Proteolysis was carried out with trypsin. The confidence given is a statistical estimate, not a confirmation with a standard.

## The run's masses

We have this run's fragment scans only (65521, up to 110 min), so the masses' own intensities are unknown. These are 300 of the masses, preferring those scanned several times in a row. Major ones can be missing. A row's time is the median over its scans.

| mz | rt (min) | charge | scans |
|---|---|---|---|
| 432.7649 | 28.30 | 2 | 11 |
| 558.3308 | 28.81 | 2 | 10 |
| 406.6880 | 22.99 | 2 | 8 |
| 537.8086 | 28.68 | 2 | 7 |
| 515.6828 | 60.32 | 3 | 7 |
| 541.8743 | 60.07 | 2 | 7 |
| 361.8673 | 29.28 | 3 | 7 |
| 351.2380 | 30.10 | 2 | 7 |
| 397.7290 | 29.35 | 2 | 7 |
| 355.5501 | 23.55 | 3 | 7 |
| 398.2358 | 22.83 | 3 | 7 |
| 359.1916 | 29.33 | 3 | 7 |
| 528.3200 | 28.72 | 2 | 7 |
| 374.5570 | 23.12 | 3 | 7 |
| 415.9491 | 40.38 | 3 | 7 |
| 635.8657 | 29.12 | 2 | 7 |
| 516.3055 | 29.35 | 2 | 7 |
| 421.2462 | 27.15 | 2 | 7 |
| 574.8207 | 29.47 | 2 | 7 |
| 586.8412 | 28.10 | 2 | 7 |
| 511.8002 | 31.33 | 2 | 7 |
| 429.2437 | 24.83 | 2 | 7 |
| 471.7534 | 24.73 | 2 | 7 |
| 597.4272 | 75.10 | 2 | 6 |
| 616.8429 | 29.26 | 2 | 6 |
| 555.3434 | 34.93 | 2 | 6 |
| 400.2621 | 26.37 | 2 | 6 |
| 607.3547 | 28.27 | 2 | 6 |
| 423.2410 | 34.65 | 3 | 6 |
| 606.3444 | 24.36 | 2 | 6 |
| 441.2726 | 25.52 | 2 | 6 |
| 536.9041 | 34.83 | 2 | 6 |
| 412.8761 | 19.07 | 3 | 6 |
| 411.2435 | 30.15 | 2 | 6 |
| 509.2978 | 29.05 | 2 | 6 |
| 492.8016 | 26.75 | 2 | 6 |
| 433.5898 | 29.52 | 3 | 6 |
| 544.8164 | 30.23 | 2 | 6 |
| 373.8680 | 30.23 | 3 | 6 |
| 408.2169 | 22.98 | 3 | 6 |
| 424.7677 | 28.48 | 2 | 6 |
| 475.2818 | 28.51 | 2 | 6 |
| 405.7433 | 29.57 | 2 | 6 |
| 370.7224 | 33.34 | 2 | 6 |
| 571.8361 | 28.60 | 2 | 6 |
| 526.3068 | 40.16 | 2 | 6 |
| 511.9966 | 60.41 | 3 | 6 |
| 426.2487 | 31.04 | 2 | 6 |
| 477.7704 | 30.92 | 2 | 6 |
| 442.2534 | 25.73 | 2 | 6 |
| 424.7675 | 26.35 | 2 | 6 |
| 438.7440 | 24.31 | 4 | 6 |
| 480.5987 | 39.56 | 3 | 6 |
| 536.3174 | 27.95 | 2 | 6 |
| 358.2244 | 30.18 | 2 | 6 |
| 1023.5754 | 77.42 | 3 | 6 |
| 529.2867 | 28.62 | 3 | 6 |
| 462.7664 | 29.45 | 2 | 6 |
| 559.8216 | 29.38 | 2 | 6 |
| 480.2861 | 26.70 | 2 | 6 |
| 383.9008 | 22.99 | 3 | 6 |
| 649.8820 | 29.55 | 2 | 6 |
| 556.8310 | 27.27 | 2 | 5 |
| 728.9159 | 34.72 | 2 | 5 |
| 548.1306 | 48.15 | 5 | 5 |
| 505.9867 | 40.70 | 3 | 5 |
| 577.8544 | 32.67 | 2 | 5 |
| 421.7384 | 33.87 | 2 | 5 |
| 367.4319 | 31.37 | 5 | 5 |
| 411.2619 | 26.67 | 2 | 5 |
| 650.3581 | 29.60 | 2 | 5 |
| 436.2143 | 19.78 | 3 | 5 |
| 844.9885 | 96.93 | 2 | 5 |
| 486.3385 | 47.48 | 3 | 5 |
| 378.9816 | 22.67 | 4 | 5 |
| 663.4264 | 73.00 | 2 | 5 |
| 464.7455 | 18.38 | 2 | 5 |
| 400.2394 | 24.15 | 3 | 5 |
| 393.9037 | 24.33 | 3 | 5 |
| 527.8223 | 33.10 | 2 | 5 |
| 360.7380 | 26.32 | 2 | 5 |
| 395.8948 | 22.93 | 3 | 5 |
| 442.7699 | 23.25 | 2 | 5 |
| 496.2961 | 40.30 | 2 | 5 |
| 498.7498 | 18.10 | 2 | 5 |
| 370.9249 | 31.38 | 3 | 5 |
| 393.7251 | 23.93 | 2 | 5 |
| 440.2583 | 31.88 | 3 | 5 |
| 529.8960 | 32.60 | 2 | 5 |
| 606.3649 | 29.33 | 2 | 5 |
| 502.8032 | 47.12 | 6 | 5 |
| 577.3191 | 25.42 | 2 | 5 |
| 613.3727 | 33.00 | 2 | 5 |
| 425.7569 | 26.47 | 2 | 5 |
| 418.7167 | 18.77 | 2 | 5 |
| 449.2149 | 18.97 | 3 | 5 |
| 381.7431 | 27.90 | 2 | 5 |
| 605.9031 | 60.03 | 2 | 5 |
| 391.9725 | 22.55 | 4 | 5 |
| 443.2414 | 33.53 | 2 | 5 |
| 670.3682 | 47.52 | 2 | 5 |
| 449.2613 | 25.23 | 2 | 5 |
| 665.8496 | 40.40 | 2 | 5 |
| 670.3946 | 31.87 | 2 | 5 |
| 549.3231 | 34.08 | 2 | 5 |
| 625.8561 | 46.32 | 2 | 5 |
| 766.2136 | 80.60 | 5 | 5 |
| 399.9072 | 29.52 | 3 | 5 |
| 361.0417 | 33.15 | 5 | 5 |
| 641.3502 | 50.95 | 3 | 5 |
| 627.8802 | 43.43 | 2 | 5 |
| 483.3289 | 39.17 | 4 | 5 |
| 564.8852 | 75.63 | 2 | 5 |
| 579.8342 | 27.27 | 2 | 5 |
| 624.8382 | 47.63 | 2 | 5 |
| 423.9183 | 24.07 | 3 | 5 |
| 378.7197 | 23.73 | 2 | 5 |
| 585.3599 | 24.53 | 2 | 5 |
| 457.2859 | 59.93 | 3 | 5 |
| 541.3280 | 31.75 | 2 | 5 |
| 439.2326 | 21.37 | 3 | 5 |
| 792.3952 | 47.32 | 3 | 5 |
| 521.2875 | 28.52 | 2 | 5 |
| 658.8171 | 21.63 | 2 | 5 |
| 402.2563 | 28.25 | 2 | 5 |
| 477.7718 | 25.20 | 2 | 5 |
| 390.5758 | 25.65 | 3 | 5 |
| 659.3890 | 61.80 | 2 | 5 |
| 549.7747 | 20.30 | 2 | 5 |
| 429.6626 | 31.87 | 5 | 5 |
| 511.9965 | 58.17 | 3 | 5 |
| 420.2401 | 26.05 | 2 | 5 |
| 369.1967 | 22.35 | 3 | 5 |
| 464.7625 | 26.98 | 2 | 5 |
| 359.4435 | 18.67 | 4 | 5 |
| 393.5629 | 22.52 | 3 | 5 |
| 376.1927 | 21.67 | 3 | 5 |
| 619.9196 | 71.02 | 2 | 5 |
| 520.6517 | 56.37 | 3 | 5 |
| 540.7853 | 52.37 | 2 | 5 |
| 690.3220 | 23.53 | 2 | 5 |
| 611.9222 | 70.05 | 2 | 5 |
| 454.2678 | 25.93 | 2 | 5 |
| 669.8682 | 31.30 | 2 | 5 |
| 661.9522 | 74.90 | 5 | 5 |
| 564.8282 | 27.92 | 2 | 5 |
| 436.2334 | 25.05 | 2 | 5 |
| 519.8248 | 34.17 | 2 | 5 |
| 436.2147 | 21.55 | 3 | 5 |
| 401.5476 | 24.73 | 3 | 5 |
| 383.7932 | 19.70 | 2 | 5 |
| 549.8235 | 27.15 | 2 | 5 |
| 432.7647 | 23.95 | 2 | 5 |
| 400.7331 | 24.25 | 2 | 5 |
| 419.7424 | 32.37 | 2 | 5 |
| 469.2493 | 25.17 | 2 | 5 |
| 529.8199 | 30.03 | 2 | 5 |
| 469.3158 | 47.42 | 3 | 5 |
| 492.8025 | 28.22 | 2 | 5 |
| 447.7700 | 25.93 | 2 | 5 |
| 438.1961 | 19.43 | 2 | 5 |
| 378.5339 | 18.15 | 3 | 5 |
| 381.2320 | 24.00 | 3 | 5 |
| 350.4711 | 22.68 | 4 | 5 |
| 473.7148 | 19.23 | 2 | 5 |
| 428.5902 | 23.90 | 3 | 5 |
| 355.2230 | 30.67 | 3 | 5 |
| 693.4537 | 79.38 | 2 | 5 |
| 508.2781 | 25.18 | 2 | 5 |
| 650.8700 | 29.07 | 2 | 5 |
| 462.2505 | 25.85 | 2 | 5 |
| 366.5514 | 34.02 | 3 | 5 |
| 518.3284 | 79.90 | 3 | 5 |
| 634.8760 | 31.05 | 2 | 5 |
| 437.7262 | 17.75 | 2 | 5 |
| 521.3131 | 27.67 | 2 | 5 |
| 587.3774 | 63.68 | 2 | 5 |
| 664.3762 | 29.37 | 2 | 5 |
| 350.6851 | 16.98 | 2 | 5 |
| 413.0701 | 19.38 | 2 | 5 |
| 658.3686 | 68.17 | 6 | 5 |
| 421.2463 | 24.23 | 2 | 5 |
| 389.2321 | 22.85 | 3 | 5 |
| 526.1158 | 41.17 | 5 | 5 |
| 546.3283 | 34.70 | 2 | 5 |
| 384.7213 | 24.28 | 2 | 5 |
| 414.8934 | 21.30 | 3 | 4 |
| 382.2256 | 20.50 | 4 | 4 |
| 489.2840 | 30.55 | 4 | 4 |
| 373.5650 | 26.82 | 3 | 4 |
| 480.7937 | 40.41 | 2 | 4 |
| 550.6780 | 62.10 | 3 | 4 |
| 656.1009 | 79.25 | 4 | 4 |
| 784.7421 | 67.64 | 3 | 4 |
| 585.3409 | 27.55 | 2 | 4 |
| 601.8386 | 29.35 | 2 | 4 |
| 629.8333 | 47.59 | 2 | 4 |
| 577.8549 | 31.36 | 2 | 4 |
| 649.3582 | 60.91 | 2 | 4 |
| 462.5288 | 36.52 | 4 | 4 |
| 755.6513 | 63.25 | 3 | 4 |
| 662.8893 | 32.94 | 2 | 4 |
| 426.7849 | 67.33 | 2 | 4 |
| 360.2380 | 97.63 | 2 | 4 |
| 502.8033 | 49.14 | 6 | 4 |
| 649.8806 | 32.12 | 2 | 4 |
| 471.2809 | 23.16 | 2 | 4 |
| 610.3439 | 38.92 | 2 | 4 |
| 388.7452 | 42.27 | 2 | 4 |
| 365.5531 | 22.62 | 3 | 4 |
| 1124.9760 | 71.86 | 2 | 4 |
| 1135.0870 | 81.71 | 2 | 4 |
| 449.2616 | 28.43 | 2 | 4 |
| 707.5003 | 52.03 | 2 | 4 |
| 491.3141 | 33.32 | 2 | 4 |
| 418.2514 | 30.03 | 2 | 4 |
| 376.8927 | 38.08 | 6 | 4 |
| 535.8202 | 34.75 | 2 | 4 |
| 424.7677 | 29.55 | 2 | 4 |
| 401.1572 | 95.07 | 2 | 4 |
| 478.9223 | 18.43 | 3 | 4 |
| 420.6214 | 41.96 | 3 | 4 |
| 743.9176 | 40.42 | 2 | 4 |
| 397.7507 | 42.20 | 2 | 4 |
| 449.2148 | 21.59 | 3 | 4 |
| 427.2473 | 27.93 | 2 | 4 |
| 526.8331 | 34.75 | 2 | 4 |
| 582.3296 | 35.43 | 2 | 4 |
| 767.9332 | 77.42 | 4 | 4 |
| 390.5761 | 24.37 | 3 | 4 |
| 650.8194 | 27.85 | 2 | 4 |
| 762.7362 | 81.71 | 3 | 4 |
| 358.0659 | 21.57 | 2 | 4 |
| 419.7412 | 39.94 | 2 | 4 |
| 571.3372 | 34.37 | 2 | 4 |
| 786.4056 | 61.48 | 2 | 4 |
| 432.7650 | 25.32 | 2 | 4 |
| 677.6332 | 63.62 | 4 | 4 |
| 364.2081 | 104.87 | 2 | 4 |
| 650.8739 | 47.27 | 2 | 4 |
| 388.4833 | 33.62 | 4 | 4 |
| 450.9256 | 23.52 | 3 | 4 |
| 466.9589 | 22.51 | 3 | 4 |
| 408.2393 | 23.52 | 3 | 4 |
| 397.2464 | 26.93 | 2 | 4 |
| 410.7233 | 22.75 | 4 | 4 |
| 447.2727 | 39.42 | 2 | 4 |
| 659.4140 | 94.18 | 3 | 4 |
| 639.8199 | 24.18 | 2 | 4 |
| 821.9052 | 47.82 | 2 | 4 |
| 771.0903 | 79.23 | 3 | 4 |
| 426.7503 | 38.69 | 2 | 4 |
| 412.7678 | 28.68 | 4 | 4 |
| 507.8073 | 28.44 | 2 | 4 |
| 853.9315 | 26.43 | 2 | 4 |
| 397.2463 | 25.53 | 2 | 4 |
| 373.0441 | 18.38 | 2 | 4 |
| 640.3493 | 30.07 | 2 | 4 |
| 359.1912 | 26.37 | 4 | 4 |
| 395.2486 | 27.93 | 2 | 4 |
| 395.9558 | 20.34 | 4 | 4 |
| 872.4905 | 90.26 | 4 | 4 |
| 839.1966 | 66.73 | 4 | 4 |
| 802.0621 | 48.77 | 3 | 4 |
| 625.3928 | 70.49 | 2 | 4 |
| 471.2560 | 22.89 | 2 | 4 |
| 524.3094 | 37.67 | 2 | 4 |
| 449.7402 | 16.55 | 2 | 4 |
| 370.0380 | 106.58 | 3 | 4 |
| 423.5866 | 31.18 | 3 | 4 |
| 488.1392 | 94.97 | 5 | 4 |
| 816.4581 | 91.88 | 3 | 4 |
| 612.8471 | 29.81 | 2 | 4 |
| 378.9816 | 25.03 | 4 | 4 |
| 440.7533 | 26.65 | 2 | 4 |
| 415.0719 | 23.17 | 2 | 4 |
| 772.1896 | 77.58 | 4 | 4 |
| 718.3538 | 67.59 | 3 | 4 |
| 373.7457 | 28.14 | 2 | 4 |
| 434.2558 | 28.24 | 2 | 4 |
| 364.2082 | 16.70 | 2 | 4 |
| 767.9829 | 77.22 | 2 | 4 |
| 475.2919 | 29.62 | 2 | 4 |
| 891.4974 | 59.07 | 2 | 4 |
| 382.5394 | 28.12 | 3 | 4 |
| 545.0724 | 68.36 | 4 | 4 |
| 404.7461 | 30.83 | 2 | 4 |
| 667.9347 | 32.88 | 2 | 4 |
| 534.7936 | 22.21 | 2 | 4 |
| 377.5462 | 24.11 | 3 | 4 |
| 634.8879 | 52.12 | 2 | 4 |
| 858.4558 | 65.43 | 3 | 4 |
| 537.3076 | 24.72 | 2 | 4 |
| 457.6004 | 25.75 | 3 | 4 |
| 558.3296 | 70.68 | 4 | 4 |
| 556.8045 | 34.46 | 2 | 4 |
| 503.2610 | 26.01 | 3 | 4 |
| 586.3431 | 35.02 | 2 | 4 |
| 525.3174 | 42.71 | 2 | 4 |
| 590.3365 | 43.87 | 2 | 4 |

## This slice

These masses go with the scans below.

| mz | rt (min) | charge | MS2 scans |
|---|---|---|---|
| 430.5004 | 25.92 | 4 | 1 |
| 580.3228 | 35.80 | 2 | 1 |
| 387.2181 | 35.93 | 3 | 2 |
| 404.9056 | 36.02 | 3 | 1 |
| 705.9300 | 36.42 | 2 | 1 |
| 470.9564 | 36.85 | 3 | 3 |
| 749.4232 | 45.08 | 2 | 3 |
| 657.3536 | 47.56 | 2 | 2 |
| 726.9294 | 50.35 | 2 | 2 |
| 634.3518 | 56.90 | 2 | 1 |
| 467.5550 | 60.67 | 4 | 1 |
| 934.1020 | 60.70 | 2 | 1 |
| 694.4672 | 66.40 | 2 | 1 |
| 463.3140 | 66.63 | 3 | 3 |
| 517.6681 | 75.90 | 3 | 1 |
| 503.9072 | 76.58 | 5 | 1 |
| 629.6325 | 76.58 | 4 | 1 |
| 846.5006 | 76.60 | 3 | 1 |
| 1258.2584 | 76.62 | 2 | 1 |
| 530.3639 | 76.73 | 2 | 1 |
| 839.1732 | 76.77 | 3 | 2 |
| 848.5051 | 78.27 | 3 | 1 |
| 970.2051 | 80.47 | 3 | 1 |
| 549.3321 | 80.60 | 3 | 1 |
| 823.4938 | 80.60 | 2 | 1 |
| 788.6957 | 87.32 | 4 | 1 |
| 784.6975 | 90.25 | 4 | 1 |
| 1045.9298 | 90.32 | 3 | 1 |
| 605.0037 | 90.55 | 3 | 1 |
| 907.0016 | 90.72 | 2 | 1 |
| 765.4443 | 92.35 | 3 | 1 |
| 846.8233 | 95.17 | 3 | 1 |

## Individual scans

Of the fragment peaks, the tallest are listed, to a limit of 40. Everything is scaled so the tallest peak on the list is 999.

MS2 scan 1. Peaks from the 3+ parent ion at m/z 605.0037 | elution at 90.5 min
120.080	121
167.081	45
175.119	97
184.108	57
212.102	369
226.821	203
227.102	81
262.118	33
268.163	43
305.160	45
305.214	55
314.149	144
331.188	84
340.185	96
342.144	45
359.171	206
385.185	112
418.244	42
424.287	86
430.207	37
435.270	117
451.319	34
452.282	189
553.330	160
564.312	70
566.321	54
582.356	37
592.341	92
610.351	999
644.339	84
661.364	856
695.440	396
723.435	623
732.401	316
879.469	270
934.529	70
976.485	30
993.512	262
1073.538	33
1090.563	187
Likeliest peptide: [TMTpro]-FTGIPNFAPELFR
Estimated confidence: almost certain, 99%
Also possible: none close
Fragment matches: {"120.080": "imm(F)", "175.119": "y1", "184.108": "int. PN-CO", "212.102": "int. PN", "227.102": "int. PE", "262.118": "int. NF", "268.163": "int. GIP", "305.160": "y2-NH3", "305.214": "tag ion", "331.188": "y5^2+", "340.185": "int. PEL", "359.171": "int. PNF", "418.244": "y3-NH3", "424.287": "a1", "430.207": "int. PNFA", "435.270": "y3", "452.282": "b1", "553.330": "b2", "564.312": "y4", "582.356": "a3", "592.341": "b3-H2O", "610.351": "b3", "644.339": "y5-NH3", "661.364": "y5", "695.440": "a4", "723.435": "b4", "732.401": "y6", "879.469": "y7", "934.529": "b6", "976.485": "y8-NH3", "993.512": "y8", "1073.538": "y9-NH3", "1090.563": "y9"}

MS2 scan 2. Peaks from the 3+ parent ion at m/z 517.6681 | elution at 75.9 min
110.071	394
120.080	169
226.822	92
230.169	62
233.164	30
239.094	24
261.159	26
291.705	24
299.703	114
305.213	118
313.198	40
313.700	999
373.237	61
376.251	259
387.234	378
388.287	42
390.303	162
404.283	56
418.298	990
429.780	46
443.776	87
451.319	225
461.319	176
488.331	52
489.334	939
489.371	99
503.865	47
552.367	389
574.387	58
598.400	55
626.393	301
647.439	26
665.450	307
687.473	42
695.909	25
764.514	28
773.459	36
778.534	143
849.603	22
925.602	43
Likeliest peptide: [TMTpro]-AIHFLLTK[TMTpro]
Estimated confidence: almost certain, 99%
Also possible: none close
Fragment matches: {"110.071": "imm(H)", "120.080": "imm(F)", "233.164": "int. FL-CO", "261.159": "int. FL", "305.213": "tag ion", "313.700": "b3^2+", "376.251": "b1", "387.234": "b4^2+", "443.776": "b5^2+", "451.319": "y1", "489.334": "b2", "552.367": "y2", "598.400": "a3", "626.393": "b3", "647.439": "y3-H2O", "665.450": "y3", "773.459": "b4", "778.534": "y4", "925.602": "y5"}

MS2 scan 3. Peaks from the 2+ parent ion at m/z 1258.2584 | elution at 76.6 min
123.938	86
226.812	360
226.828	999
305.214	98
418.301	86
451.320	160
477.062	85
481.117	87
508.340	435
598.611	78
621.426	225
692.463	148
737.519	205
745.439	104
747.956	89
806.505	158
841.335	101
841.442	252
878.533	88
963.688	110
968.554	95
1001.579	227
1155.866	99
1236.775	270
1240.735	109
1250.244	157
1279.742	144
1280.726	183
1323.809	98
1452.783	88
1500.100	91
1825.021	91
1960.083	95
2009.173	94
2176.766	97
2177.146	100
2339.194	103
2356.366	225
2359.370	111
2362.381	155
Likeliest peptide: [TMTpro]-K[TMTpro]LLTGDSPFAANALGK[TMTpro]
Estimated confidence: almost certain, 99%
Also possible: none close
Fragment matches: {"305.214": "tag ion", "451.320": "y1", "508.340": "y2", "621.426": "y3", "692.463": "y4", "737.519": "b1", "806.505": "y5", "963.688": "b3", "1236.775": "b6", "1279.742": "y10", "1323.809": "b7"}

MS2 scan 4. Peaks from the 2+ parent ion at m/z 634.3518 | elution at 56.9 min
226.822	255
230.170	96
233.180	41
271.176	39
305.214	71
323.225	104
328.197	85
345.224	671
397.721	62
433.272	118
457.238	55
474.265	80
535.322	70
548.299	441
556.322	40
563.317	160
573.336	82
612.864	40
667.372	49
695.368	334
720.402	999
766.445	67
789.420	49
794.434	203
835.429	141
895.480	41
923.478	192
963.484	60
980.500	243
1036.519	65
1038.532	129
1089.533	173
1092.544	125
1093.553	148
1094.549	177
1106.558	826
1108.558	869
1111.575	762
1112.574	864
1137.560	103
Likeliest peptide: [TMTpro]-QDFVEGIR
Estimated confidence: almost certain, 99%
Also possible: none close
Fragment matches: {"271.176": "y2-NH3", "305.214": "tag ion", "328.197": "y3-NH3", "345.224": "y3", "433.272": "b1", "457.238": "y4-NH3", "474.265": "y4", "548.299": "b2", "573.336": "y5", "667.372": "a3", "695.368": "b3", "720.402": "y6", "766.445": "a4", "794.434": "b4", "835.429": "y7", "895.480": "a5", "923.478": "b5", "980.500": "b6"}

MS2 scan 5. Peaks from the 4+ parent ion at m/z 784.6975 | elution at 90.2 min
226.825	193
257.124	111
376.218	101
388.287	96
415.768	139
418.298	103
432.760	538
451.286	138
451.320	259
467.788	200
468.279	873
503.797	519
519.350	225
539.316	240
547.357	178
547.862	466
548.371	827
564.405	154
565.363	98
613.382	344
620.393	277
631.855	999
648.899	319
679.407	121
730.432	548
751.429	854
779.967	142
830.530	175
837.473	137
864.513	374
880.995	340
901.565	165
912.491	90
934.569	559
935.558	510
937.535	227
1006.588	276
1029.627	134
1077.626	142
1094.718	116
Likeliest peptide: [TMTpro]-LFGEIAAANALSDVYAMGGK[TMTpro]PK[TMTpro]
Estimated confidence: almost certain, 99%
Also possible: none close
Fragment matches: {"257.124": "int. AAN", "418.298": "b1", "451.320": "y1", "519.350": "y4^2+", "547.357": "b2-H2O", "547.862": "y5^2+", "548.371": "y2", "565.363": "b2", "613.382": "y6^2+", "648.899": "y7^2+", "730.432": "y8^2+", "751.429": "b4", "779.967": "y9^2+", "837.473": "y10^2+", "864.513": "b5", "880.995": "y11^2+", "935.558": "b6", "937.535": "y12^2+", "1006.588": "b7", "1077.626": "b8", "1094.718": "y5"}

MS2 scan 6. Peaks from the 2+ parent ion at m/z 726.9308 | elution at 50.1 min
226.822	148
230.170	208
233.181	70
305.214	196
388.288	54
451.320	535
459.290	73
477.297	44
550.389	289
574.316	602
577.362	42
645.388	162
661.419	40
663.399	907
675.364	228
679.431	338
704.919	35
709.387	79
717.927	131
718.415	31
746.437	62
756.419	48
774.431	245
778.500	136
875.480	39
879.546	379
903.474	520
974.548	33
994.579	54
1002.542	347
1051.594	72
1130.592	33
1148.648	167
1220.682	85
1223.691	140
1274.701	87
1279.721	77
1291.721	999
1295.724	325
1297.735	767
Likeliest peptide: [TMTpro]-PGDTVEVK[TMTpro]
Estimated confidence: almost certain, 99%
Also possible: none close
Fragment matches: {"305.214": "tag ion", "451.320": "y1", "459.290": "b2", "550.389": "y2", "574.316": "b3", "661.419": "y3-H2O", "675.364": "b4", "679.431": "y3", "717.927": "prec-H2O^2+", "718.415": "prec-NH3^2+", "746.437": "a5", "756.419": "b5-H2O", "774.431": "b5", "778.500": "y4", "875.480": "a6", "879.546": "y5", "903.474": "b6", "974.548": "a7", "994.579": "y6", "1002.542": "b7", "1051.594": "y7"}

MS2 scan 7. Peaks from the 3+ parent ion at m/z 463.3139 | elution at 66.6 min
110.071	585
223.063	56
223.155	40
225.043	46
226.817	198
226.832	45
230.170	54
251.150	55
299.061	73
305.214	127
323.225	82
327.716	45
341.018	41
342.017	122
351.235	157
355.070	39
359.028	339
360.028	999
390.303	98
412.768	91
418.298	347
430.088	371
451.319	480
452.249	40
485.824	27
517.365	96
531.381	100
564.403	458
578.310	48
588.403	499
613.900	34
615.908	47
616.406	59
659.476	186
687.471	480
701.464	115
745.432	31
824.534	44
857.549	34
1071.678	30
Likeliest peptide: [TMTpro]-LIGVHLK[TMTpro]
Estimated confidence: almost certain, 99%
Also possible: none close
Fragment matches: {"110.071": "imm(H)", "223.155": "int. HL-CO", "251.150": "int. HL", "305.214": "tag ion", "351.235": "y3^2+", "390.303": "a1", "412.768": "b5^2+", "418.298": "b1", "451.319": "y1", "485.824": "y6^2+", "531.381": "b2", "564.403": "y2", "588.403": "b3", "659.476": "a4", "687.471": "b4", "701.464": "y3", "824.534": "b5", "857.549": "y5"}

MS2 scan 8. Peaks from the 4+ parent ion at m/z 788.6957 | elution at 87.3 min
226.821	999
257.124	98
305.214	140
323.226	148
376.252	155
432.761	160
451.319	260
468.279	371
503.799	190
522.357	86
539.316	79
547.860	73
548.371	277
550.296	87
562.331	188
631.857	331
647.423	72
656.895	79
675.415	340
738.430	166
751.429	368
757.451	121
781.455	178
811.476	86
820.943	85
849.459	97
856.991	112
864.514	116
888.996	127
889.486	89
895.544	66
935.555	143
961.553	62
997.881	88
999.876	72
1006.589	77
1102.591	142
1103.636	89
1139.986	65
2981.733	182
Relative to scan 5, the neutral mass is about 15.99 Da heavier. Recurring here: scan 5's b4, b5, b6, b7, y1, y2 and y5^2+. Moved by the same mass, divided by the ion's charge: that scan's y7^2+ to 656.895, y8^2+ to 738.430, y11^2+ to 888.996.
Likeliest peptide: [TMTpro]-LFGEIAAANALSDVYAM[Oxidation]GGK[TMTpro]PK[TMTpro]
Estimated confidence: highly likely, 90%
Also possible: none close
Fragment matches: {"257.124": "int. AAN", "305.214": "tag ion", "451.319": "y1", "547.860": "y5^2+", "548.371": "y2", "656.895": "y7^2+", "738.430": "y8^2+", "751.429": "b4", "856.991": "y11-CH4SO^2+", "864.514": "b5", "888.996": "y11^2+", "935.555": "b6", "1006.589": "b7"}

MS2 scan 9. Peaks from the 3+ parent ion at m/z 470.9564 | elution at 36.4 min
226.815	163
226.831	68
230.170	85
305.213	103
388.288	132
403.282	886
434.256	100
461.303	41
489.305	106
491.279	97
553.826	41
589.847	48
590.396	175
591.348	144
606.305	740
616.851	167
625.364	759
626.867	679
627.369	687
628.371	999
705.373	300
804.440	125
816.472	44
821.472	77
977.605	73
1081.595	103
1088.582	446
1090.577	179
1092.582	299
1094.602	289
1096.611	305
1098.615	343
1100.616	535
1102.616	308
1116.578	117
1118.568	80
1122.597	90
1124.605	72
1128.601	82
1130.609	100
Likeliest peptide: [TMTpro]-EGDVVK[TMTpro]R
Estimated confidence: almost certain, 98%
Also possible: none close
Fragment matches: {"305.213": "tag ion", "403.282": "y4^2+", "434.256": "b1", "489.305": "y6^2+", "491.279": "b2", "590.396": "y2-NH3", "606.305": "b3", "705.373": "b4", "804.440": "b5", "977.605": "y6"}

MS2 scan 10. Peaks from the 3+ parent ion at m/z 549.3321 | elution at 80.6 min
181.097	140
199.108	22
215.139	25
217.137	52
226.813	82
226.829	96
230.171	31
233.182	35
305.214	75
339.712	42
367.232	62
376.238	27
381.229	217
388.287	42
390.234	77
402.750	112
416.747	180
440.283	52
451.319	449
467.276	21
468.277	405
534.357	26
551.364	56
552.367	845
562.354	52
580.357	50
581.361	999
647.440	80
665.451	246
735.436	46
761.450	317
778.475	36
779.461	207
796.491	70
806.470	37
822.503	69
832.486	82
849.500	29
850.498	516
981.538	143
Likeliest peptide: [TMTpro]-YLPTAMLTK[TMTpro]
Estimated confidence: almost certain, 99%
Also possible: none close
Fragment matches: {"181.097": "int. PT-H2O", "199.108": "int. PT", "215.139": "int. LT", "305.214": "tag ion", "390.234": "y4-NH3^2+", "440.283": "a1", "451.319": "y1", "468.277": "b1", "534.357": "y2-H2O", "552.367": "y2", "581.361": "b2", "647.440": "y3-H2O", "665.451": "y3", "761.450": "b4-H2O", "778.475": "y4-H2O", "779.461": "b4", "796.491": "y4", "822.503": "a5", "832.486": "b5-H2O", "850.498": "b5", "981.538": "b6"}

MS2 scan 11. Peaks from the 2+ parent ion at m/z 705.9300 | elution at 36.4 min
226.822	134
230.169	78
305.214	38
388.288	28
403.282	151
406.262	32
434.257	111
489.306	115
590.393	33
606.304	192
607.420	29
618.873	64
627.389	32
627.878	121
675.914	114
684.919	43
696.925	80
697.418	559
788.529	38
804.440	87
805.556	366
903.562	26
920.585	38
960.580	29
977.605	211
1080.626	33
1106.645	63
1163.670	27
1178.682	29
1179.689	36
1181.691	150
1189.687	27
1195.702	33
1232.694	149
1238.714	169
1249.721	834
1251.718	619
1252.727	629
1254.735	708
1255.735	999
The same neutral mass as scan 9, in a different charge state and at about the same time. The peaks in common include scan 9's b1, b3, b5, y4^2+, y6 and y6^2+.
Likeliest peptide: [TMTpro]-EGDVVK[TMTpro]R
Estimated confidence: almost certain, 98%
Also possible: none close
Fragment matches: {"305.214": "tag ion", "403.282": "y4^2+", "406.262": "a1", "434.257": "b1", "489.306": "y6^2+", "590.393": "y2-NH3", "606.304": "b3", "607.420": "y2", "618.873": "b6^2+", "696.925": "prec-H2O^2+", "697.418": "prec-NH3^2+", "788.529": "y4-NH3", "804.440": "b5", "805.556": "y4", "903.562": "y5-NH3", "920.585": "y5", "960.580": "y6-NH3", "977.605": "y6"}

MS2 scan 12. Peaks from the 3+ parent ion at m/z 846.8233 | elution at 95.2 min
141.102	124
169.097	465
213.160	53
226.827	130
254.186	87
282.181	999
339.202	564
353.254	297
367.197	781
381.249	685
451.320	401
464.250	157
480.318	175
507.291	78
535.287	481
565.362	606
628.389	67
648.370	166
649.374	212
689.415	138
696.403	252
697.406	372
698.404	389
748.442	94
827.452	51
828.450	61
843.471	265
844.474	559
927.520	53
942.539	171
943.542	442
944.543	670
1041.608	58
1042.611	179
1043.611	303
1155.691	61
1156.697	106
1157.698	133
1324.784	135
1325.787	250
Likeliest peptide: [TMTpro]-DVAVPLMALGTWGPVYLK[TMTpro]
Estimated confidence: less likely, 35%
Also possible: [TMTpro]-VNGFEVLK[TMTpro]QFDSNK[TMTpro] via the M+1 peak [less likely, 5%]
Fragment matches for the leading candidate: {"451.320": "y1", "689.415": "b4", "1324.784": "y9"}

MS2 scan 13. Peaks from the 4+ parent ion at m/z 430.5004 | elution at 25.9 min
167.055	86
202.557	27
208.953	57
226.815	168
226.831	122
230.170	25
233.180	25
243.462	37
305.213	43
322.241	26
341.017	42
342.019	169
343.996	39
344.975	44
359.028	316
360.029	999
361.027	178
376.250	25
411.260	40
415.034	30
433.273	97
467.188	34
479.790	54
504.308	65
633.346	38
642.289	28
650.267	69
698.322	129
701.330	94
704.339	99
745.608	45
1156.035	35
Likeliest peptide: [TMTpro]-QAEQHDVK[TMTpro]R
Estimated confidence: highly likely, 90%
Also possible: none close
Fragment matches: {"305.213": "tag ion", "411.260": "y4^2+", "433.273": "b1", "479.790": "y5^2+", "504.308": "b2", "633.346": "b3"}

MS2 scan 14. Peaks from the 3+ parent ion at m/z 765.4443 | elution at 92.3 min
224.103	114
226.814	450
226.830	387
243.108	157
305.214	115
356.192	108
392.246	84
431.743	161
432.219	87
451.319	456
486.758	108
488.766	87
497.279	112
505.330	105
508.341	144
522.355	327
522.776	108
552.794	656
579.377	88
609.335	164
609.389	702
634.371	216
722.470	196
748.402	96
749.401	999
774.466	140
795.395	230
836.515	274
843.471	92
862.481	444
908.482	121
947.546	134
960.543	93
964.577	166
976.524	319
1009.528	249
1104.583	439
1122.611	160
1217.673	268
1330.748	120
Likeliest peptide: [TMTpro]-SLEDLNQLIQNLSAK[TMTpro]
Estimated confidence: almost certain, 99%
Also possible: none close
Fragment matches: {"243.108": "int. NQ", "305.214": "tag ion", "356.192": "int. LNQ", "392.246": "b1", "451.319": "y1", "505.330": "b2", "522.355": "y2", "609.389": "y3", "634.371": "b3", "722.470": "y4", "749.401": "b4", "836.515": "y5", "862.481": "b5", "947.546": "y6-NH3", "964.577": "y6", "976.524": "b6", "1104.583": "b7", "1217.673": "b8", "1330.748": "b9"}
Probable co-eluting peptide: [TMTpro]-SMLNPGSALLTLSYLGAER (3+), giving y4 432.219, y7 795.395, y8 908.482, y9 1009.528, y10 1122.611

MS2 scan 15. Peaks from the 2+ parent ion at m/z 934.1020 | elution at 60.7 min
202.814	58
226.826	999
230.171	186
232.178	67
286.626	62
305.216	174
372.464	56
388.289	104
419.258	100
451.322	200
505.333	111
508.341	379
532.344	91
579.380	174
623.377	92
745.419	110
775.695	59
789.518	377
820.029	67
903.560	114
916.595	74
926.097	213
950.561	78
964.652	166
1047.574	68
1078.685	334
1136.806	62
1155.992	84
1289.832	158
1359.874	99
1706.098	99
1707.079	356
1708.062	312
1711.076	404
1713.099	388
Likeliest peptide: [TMTpro]-NLK[TMTpro]NPLAGK[TMTpro]
Estimated confidence: almost certain, 99%
Also possible: none close
Fragment matches: {"305.216": "tag ion", "419.258": "b1", "451.322": "y1", "508.341": "y2", "532.344": "b2", "579.380": "y3", "789.518": "y5", "903.560": "y6", "964.652": "b3", "1078.685": "b4", "1359.874": "b7"}

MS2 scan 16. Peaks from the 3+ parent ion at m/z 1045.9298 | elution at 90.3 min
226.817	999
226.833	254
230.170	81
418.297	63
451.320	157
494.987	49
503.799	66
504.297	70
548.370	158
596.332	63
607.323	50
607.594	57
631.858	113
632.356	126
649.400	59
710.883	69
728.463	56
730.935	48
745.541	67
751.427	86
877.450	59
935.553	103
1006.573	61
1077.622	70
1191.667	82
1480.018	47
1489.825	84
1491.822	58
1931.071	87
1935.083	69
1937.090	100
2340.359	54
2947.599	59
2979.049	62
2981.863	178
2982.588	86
Same neutral mass as scan 5, at another charge and at about the same time. Shared peaks include scan 5's b1, b4, b6, b8, y1 and y2.
Likeliest peptide: [TMTpro]-LFGEIAAANALSDVYAMGGK[TMTpro]PK[TMTpro]
Estimated confidence: highly likely, 90%
Also possible: none close
Fragment matches: {"418.297": "b1", "451.320": "y1", "548.370": "y2", "751.427": "b4", "935.553": "b6", "1077.622": "b8", "1191.667": "b9"}

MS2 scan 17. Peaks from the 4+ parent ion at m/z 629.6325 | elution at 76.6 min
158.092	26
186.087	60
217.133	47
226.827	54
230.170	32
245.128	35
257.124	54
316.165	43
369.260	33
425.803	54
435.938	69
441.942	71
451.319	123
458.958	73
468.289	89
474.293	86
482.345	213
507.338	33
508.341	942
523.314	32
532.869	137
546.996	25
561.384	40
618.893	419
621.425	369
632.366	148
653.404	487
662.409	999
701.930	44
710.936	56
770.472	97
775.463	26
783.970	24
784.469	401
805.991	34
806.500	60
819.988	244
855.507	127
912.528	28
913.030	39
The same neutral mass as scan 3, in a different charge state and at about the same time. Shared peaks include scan 3's y1, y2, y3 and y5.
Likeliest peptide: [TMTpro]-K[TMTpro]LLTGDSPFAANALGK[TMTpro]
Estimated confidence: almost certain, 99%
Also possible: none close
Fragment matches: {"158.092": "int. AN-CO", "186.087": "int. AN", "217.133": "int. PF-CO", "245.128": "int. PF", "257.124": "int. AAN", "316.165": "int. PFA", "369.260": "b1^2+", "425.803": "b2^2+", "451.319": "y1", "482.345": "b3^2+", "508.341": "y2", "532.869": "b4^2+", "561.384": "b5^2+", "618.893": "b6^2+", "621.425": "y3", "653.404": "b7-H2O^2+", "662.409": "b7^2+", "701.930": "b8-H2O^2+", "710.936": "b8^2+", "775.463": "b9-H2O^2+", "784.469": "b9^2+", "806.500": "y5", "819.988": "b10^2+", "855.507": "b11^2+", "912.528": "b12^2+", "913.030": "b12^2+ isotope"}

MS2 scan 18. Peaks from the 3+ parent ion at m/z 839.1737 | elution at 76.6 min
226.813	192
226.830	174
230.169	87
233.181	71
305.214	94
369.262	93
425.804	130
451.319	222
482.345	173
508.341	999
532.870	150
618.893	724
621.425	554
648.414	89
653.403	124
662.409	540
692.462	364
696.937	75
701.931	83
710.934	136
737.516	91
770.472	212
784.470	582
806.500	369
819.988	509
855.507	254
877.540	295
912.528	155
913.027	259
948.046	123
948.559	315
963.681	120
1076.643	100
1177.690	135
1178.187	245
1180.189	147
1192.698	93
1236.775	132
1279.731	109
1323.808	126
The same neutral mass as scan 17, in a different charge state and at about the same time. Shared peaks include scan 17's b9^2+, b10^2+, b11^2+, b12^2+, y1, y2, y3 and y5.
Likeliest peptide: [TMTpro]-K[TMTpro]LLTGDSPFAANALGK[TMTpro]
Estimated confidence: almost certain, 99%
Also possible: none close
Fragment matches: {"305.214": "tag ion", "369.262": "b1^2+", "425.804": "b2^2+", "451.319": "y1", "482.345": "b3^2+", "508.341": "y2", "532.870": "b4^2+", "618.893": "b6^2+", "621.425": "y3", "653.403": "b7-H2O^2+", "662.409": "b7^2+", "692.462": "y4", "701.931": "b8-H2O^2+", "710.934": "b8^2+", "737.516": "b1", "784.470": "b9^2+", "806.500": "y5", "819.988": "b10^2+", "855.507": "b11^2+", "877.540": "y6", "912.528": "b12^2+", "913.027": "b12^2+ isotope", "948.046": "b13^2+", "963.681": "b3", "1192.698": "y9", "1236.775": "b6", "1279.731": "y10", "1323.808": "b7"}

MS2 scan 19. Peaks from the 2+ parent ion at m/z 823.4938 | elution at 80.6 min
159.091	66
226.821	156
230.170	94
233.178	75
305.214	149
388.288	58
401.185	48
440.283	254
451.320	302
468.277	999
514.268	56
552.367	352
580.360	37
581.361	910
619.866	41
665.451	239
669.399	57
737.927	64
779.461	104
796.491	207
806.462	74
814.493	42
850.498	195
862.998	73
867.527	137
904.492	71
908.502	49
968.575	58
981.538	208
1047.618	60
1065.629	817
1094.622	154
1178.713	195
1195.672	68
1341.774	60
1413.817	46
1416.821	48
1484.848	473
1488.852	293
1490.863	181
The same neutral mass as scan 10, at another charge and at about the same time. Recurring here: scan 10's b2, b4, b5, b6, y1, y2, y3 and y4.
Likeliest peptide: [TMTpro]-YLPTAMLTK[TMTpro]
Estimated confidence: almost certain, 99%
Also possible: none close
Fragment matches: {"305.214": "tag ion", "401.185": "int. PTAM", "440.283": "a1", "451.320": "y1", "468.277": "b1", "514.268": "int. PTAML", "552.367": "y2", "581.361": "b2", "665.451": "y3", "779.461": "b4", "796.491": "y4", "814.493": "prec-H2O^2+", "850.498": "b5", "867.527": "y5", "968.575": "y6", "981.538": "b6", "1047.618": "y7-H2O", "1065.629": "y7", "1094.622": "b7", "1178.713": "y8", "1195.672": "b8"}

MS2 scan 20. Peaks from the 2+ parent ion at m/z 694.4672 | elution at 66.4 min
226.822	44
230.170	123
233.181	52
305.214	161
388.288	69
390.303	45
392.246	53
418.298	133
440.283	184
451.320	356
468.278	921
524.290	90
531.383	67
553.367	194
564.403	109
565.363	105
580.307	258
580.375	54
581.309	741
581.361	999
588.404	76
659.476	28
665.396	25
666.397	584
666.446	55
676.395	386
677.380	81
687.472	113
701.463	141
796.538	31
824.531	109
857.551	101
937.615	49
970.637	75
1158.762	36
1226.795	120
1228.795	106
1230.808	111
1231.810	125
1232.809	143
The same neutral mass as scan 7, at another charge and at about the same time. Shared peaks include that scan's b2, b3, b4, b5, y1, y2, y3 and y5.
Likeliest peptide: [TMTpro]-LIGVHLK[TMTpro]
Estimated confidence: almost certain, 99%
Also possible: none close
Fragment matches: {"305.214": "tag ion", "390.303": "a1", "418.298": "b1", "451.320": "y1", "531.383": "b2", "564.403": "y2", "588.404": "b3", "659.476": "a4", "687.472": "b4", "701.463": "y3", "796.538": "a5", "824.531": "b5", "857.551": "y5", "937.615": "b6", "970.637": "y6"}

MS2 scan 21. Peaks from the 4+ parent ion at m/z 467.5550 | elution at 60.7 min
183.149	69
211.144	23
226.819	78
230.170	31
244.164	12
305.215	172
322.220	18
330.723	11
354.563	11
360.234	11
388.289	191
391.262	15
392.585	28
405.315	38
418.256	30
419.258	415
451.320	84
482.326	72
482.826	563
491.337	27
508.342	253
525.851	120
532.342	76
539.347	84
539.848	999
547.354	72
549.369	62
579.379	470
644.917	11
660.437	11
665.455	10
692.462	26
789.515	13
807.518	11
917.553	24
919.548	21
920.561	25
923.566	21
The same neutral mass as scan 15, in a different charge state and at about the same time. Recurring here: scan 15's b1, b2, y1, y2, y3 and y5.
Likeliest peptide: [TMTpro]-NLK[TMTpro]NPLAGK[TMTpro]
Estimated confidence: almost certain, 99%
Also possible: none close
Fragment matches: {"183.149": "int. PL-CO", "211.144": "int. PL", "305.215": "tag ion", "391.262": "a1", "419.258": "b1", "451.320": "y1", "482.826": "b3^2+", "508.342": "y2", "532.342": "b2", "539.848": "b4^2+", "547.354": "int. K[TMTpro]N", "579.379": "y3", "644.917": "b6^2+", "660.437": "int. LK[TMTpro]N", "692.462": "y4", "789.515": "y5"}

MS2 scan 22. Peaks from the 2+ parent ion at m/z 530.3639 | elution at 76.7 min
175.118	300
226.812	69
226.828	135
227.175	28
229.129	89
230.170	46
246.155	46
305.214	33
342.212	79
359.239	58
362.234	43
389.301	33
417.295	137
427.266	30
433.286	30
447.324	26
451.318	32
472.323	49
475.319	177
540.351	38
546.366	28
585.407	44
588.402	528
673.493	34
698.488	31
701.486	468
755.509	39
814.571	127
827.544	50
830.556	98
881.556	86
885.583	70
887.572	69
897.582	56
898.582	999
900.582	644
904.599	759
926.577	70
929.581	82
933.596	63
Likeliest peptide: [TMTpro]-GLLILAR
Estimated confidence: highly likely, 95%
Also possible: none close
Fragment matches: {"175.118": "y1", "229.129": "y2-NH3", "246.155": "y2", "305.214": "tag ion", "342.212": "y3-NH3", "359.239": "y3", "362.234": "b1", "447.324": "a2", "472.323": "y4", "475.319": "b2", "585.407": "y5", "588.402": "b3", "673.493": "a4", "698.488": "y6", "701.486": "b4", "814.571": "b5"}

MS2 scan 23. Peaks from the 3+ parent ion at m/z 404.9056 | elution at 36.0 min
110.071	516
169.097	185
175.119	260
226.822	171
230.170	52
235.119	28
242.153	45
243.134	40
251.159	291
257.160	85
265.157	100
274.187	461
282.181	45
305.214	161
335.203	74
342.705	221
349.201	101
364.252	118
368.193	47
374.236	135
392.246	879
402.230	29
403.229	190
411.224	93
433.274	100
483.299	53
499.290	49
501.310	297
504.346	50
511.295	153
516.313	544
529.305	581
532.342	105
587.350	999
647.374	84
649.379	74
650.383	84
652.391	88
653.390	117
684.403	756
Likeliest peptide: [TMTpro]-SHPAIEVR
Estimated confidence: almost certain, 99%
Also possible: none close
Fragment matches: {"110.071": "imm(H)", "169.097": "int. PA", "175.119": "y1", "235.119": "int. HP", "243.134": "int. IE", "257.160": "y2-NH3", "265.157": "b2^2+", "274.187": "y2", "282.181": "int. PAI", "305.214": "tag ion", "342.705": "y6^2+", "349.201": "b4^2+", "364.252": "a1", "392.246": "b1", "402.230": "y7-H2O^2+", "403.229": "y3", "411.224": "int. PAIE", "499.290": "y4-NH3", "501.310": "a2", "511.295": "b2-H2O", "516.313": "y4", "529.305": "b2", "587.350": "y5", "684.403": "y6"}

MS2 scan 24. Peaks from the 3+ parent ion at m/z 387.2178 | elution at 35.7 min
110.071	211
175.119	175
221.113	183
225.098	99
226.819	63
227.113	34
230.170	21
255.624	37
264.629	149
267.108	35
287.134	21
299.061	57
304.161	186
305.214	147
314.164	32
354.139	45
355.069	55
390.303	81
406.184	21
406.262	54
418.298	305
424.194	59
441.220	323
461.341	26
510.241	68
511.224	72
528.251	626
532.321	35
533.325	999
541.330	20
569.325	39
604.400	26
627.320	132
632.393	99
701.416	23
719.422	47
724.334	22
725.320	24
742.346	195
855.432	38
Likeliest peptide: [TMTpro]-LDVSHER
Estimated confidence: almost certain, 99%
Also possible: none close
Fragment matches: {"110.071": "imm(H)", "175.119": "y1", "221.113": "y3^2+", "225.098": "int. SH", "255.624": "y4-H2O^2+", "264.629": "y4^2+", "267.108": "int. HE", "287.134": "y2-NH3", "304.161": "y2", "305.214": "tag ion", "314.164": "y5^2+", "354.139": "int. SHE", "390.303": "a1", "418.298": "b1", "424.194": "y3-NH3", "441.220": "y3", "510.241": "y4-H2O", "511.224": "y4-NH3", "528.251": "y4", "533.325": "b2", "604.400": "a3", "627.320": "y5", "632.393": "b3", "701.416": "b4-H2O", "719.422": "b4", "724.334": "y6-H2O", "725.320": "y6-NH3", "742.346": "y6"}

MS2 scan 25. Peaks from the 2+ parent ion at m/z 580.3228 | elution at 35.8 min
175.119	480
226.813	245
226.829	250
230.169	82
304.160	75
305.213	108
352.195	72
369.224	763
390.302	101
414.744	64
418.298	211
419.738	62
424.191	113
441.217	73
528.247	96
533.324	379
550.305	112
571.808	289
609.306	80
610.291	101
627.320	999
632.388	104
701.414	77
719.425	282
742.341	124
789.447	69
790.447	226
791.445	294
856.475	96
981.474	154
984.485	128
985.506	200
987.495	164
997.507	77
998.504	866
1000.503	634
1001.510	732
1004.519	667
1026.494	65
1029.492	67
Same neutral mass as scan 24, at another charge and at about the same time. Shared peaks include scan 24's b3, b4, y1, y2, y3, y4, y5 and y6.
Likeliest peptide: [TMTpro]-LDVSHER
Estimated confidence: almost certain, 99%
Also possible: none close
Fragment matches: {"175.119": "y1", "304.160": "y2", "305.213": "tag ion", "390.302": "a1", "418.298": "b1", "419.738": "b5-H2O^2+", "424.191": "y3-NH3", "441.217": "y3", "528.247": "y4", "533.324": "b2", "571.808": "prec-NH3^2+", "609.306": "y5-H2O", "610.291": "y5-NH3", "627.320": "y5", "632.388": "b3", "701.414": "b4-H2O", "719.425": "b4", "742.341": "y6", "856.475": "b5"}

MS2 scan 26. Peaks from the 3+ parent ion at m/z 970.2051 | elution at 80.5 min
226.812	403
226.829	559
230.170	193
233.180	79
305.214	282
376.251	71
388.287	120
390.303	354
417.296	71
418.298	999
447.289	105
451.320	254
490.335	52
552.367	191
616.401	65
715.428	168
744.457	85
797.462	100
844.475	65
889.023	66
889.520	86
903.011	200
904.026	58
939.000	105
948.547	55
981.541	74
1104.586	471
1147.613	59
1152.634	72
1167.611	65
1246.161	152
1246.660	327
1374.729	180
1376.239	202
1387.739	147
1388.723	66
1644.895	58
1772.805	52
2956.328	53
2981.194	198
Likeliest peptide: [TMTpro]-LPTQGFGFYGK[TMTpro]PYEYTK[TMTpro]
Estimated confidence: almost certain, 99%
Also possible: none close
Fragment matches: {"305.214": "tag ion", "390.303": "a1", "418.298": "b1", "451.320": "y1", "552.367": "y2", "616.401": "b3", "715.428": "y3", "744.457": "b4", "797.462": "y8^2+", "844.475": "y4", "903.011": "b11^2+", "948.547": "b6", "1104.586": "y6", "1152.634": "b8", "1246.161": "y16^2+", "1246.660": "y16^2+ isotope"}

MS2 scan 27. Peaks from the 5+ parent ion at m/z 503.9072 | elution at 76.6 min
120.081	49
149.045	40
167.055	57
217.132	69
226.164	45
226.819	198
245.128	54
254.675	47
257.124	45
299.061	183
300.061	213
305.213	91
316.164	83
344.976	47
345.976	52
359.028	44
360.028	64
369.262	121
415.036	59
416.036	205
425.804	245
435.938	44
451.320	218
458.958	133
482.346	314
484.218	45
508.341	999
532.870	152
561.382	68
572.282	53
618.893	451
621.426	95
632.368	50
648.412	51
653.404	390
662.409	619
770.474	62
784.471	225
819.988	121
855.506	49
The same neutral mass as scan 18, in a different charge state and at about the same time. Shared peaks include that scan's b6^2+, b7^2+, b9^2+, b10^2+, b11^2+, y1, y2 and y3.
Likeliest peptide: [TMTpro]-K[TMTpro]LLTGDSPFAANALGK[TMTpro]
Estimated confidence: almost certain, 99%
Also possible: none close
Fragment matches: {"120.081": "imm(F)", "217.132": "int. PF-CO", "226.164": "y1^2+", "245.128": "int. PF", "254.675": "y2^2+", "257.124": "int. AAN", "305.213": "tag ion", "316.164": "int. PFA", "369.262": "b1^2+", "425.804": "b2^2+", "451.320": "y1", "482.346": "b3^2+", "508.341": "y2", "532.870": "b4^2+", "561.382": "b5^2+", "572.282": "int. PFAANA", "618.893": "b6^2+", "621.426": "y3", "653.404": "b7-H2O^2+", "662.409": "b7^2+", "784.471": "b9^2+", "819.988": "b10^2+", "855.506": "b11^2+"}

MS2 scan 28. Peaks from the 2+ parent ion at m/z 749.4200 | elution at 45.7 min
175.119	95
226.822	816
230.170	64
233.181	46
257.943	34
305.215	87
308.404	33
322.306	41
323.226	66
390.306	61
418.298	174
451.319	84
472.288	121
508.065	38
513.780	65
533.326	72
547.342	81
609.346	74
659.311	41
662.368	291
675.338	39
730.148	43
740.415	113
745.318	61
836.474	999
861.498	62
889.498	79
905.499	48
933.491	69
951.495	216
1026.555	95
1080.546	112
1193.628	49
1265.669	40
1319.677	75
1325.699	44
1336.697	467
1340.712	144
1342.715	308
Likeliest peptide: [TMTpro]-IEN[Deamidated]GGLHPVTR
Estimated confidence: almost certain, 99%
Also possible: none close
Fragment matches: {"175.119": "y1", "305.215": "tag ion", "390.306": "a1", "418.298": "b1", "472.288": "y4", "513.780": "b7^2+", "547.342": "b2", "609.346": "y5", "662.368": "b3", "740.415": "prec-H2O^2+", "836.474": "y8", "861.498": "a6", "889.498": "b6", "933.491": "y9-H2O", "951.495": "y9", "1026.555": "b7", "1080.546": "y10"}

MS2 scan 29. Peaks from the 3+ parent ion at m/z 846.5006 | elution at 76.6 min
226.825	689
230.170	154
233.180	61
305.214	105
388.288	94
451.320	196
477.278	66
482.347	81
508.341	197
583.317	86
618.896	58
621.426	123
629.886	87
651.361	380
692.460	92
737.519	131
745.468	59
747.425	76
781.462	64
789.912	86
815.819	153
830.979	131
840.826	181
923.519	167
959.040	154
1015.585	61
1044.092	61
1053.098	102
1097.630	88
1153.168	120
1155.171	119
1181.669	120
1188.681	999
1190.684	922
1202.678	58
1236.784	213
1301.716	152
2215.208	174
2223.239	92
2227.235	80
Likeliest peptide: unknown

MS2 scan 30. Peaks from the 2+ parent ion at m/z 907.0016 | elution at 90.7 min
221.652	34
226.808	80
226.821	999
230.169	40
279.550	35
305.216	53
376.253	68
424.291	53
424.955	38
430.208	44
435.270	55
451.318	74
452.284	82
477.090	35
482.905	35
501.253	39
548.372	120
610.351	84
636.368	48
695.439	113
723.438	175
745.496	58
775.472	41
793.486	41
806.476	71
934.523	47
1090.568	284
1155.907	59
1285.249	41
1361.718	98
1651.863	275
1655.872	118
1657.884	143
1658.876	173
The same neutral mass as scan 1, at another charge and at about the same time. Recurring here: scan 1's b1, b3, b4, b6, y3 and y9.
Likeliest peptide: [TMTpro]-FTGIPNFAPELFR
Estimated confidence: highly likely, 90%
Also possible: none close
Fragment matches: {"305.216": "tag ion", "424.291": "a1", "430.208": "int. PNFA", "435.270": "y3", "452.284": "b1", "610.351": "b3", "695.439": "a4", "723.438": "b4", "934.523": "b6", "1090.568": "y9", "1361.718": "y12"}

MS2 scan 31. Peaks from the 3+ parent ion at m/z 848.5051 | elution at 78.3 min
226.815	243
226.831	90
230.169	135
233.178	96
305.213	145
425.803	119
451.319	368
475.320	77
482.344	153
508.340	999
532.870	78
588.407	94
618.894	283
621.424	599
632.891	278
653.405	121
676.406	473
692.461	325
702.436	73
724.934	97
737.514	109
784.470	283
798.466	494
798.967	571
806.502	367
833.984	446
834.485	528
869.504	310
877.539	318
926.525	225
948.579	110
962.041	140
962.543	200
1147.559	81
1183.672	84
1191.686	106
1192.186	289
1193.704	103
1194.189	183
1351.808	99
Relative to scan 3, the neutral mass is about 27.99 Da heavier. Recurring here: scan 3's b1, y1, y2, y3, y4 and y5. Moved by the same mass: that scan's b7 to 1351.808.
Likeliest peptide: [TMTpro]-K[TMTpro]LLTGDS[Formyl]PFAANALGK[TMTpro]
Estimated confidence: more likely than not, 80%
Also possible: none close
Fragment matches: {"305.213": "tag ion", "425.803": "b2^2+", "451.319": "y1", "482.344": "b3^2+", "508.340": "y2", "532.870": "b4^2+", "618.894": "b6^2+", "621.424": "y3", "676.406": "b7^2+", "692.461": "y4", "724.934": "b8^2+", "737.514": "b1", "798.466": "b9^2+", "798.967": "b9^2+ isotope", "806.502": "y5", "833.984": "b10^2+", "834.485": "b10^2+ isotope", "869.504": "b11^2+", "877.539": "y6", "926.525": "b12^2+", "948.579": "y7", "962.041": "b13^2+", "962.543": "b13^2+ isotope", "1351.808": "b7"}

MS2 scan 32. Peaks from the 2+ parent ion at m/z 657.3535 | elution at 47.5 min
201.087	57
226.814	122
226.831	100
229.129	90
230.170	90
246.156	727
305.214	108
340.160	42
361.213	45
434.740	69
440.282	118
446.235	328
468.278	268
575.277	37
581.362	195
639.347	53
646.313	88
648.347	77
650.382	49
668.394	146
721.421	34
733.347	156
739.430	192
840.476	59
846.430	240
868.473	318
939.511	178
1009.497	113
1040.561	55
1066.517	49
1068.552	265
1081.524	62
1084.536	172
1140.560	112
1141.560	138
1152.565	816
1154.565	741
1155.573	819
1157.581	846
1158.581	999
Likeliest peptide: [TMTpro]-YLSAEAEAR
Estimated confidence: almost certain, 99%
Also possible: none close
Fragment matches: {"229.129": "y2-NH3", "246.156": "y2", "305.214": "tag ion", "440.282": "a1", "446.235": "y4", "468.278": "b1", "575.277": "y5", "581.362": "b2", "646.313": "y6", "648.347": "prec-H2O^2+", "650.382": "b3-H2O", "668.394": "b3", "721.421": "b4-H2O", "733.347": "y7", "739.430": "b4", "840.476": "a5", "846.430": "y8", "868.473": "b5", "939.511": "b6", "1040.561": "a7", "1068.552": "b7"}

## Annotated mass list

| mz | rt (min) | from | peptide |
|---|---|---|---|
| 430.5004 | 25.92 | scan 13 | [TMTpro]-QAEQHDVK[TMTpro]R |
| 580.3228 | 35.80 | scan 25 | [TMTpro]-LDVSHER |
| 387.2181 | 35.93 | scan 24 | [TMTpro]-LDVSHER |
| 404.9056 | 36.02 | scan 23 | [TMTpro]-SHPAIEVR |
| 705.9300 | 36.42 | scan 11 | [TMTpro]-EGDVVK[TMTpro]R |
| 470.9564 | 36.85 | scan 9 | [TMTpro]-EGDVVK[TMTpro]R |
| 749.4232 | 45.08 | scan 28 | [TMTpro]-IEN[Deamidated]GGLHPVTR |
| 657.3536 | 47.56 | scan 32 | [TMTpro]-YLSAEAEAR |
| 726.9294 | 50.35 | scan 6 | [TMTpro]-PGDTVEVK[TMTpro] |
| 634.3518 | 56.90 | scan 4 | [TMTpro]-QDFVEGIR |
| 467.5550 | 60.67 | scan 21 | [TMTpro]-NLK[TMTpro]NPLAGK[TMTpro] |
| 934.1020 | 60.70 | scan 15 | [TMTpro]-NLK[TMTpro]NPLAGK[TMTpro] |
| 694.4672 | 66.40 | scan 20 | [TMTpro]-LIGVHLK[TMTpro] |
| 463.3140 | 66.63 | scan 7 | [TMTpro]-LIGVHLK[TMTpro] |
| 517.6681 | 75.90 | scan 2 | [TMTpro]-AIHFLLTK[TMTpro] |
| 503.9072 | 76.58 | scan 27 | [TMTpro]-K[TMTpro]LLTGDSPFAANALGK[TMTpro] |
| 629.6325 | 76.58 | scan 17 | [TMTpro]-K[TMTpro]LLTGDSPFAANALGK[TMTpro] |
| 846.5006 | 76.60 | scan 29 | unknown |
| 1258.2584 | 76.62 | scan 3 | [TMTpro]-K[TMTpro]LLTGDSPFAANALGK[TMTpro] |
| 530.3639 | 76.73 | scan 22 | [TMTpro]-GLLILAR |
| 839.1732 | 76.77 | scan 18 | [TMTpro]-K[TMTpro]LLTGDSPFAANALGK[TMTpro] |
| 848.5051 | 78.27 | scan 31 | [TMTpro]-K[TMTpro]LLTGDS[Formyl]PFAANALGK[TMTpro] (uncertain) |
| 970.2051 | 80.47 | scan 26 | [TMTpro]-LPTQGFGFYGK[TMTpro]PYEYTK[TMTpro] |
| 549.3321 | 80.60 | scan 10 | [TMTpro]-YLPTAMLTK[TMTpro] |
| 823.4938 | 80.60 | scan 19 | [TMTpro]-YLPTAMLTK[TMTpro] |
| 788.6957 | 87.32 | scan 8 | [TMTpro]-LFGEIAAANALSDVYAM[Oxidation]GGK[TMTpro]PK[TMTpro] |
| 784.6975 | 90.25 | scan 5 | [TMTpro]-LFGEIAAANALSDVYAMGGK[TMTpro]PK[TMTpro] |
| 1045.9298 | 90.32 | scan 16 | [TMTpro]-LFGEIAAANALSDVYAMGGK[TMTpro]PK[TMTpro] |
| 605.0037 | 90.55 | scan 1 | [TMTpro]-FTGIPNFAPELFR |
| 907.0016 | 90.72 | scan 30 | [TMTpro]-FTGIPNFAPELFR |
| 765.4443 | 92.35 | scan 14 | [TMTpro]-SLEDLNQLIQNLSAK[TMTpro] |
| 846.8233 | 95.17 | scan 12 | [TMTpro]-DVAVPLMALGTWGPVYLK[TMTpro] (only a guess) |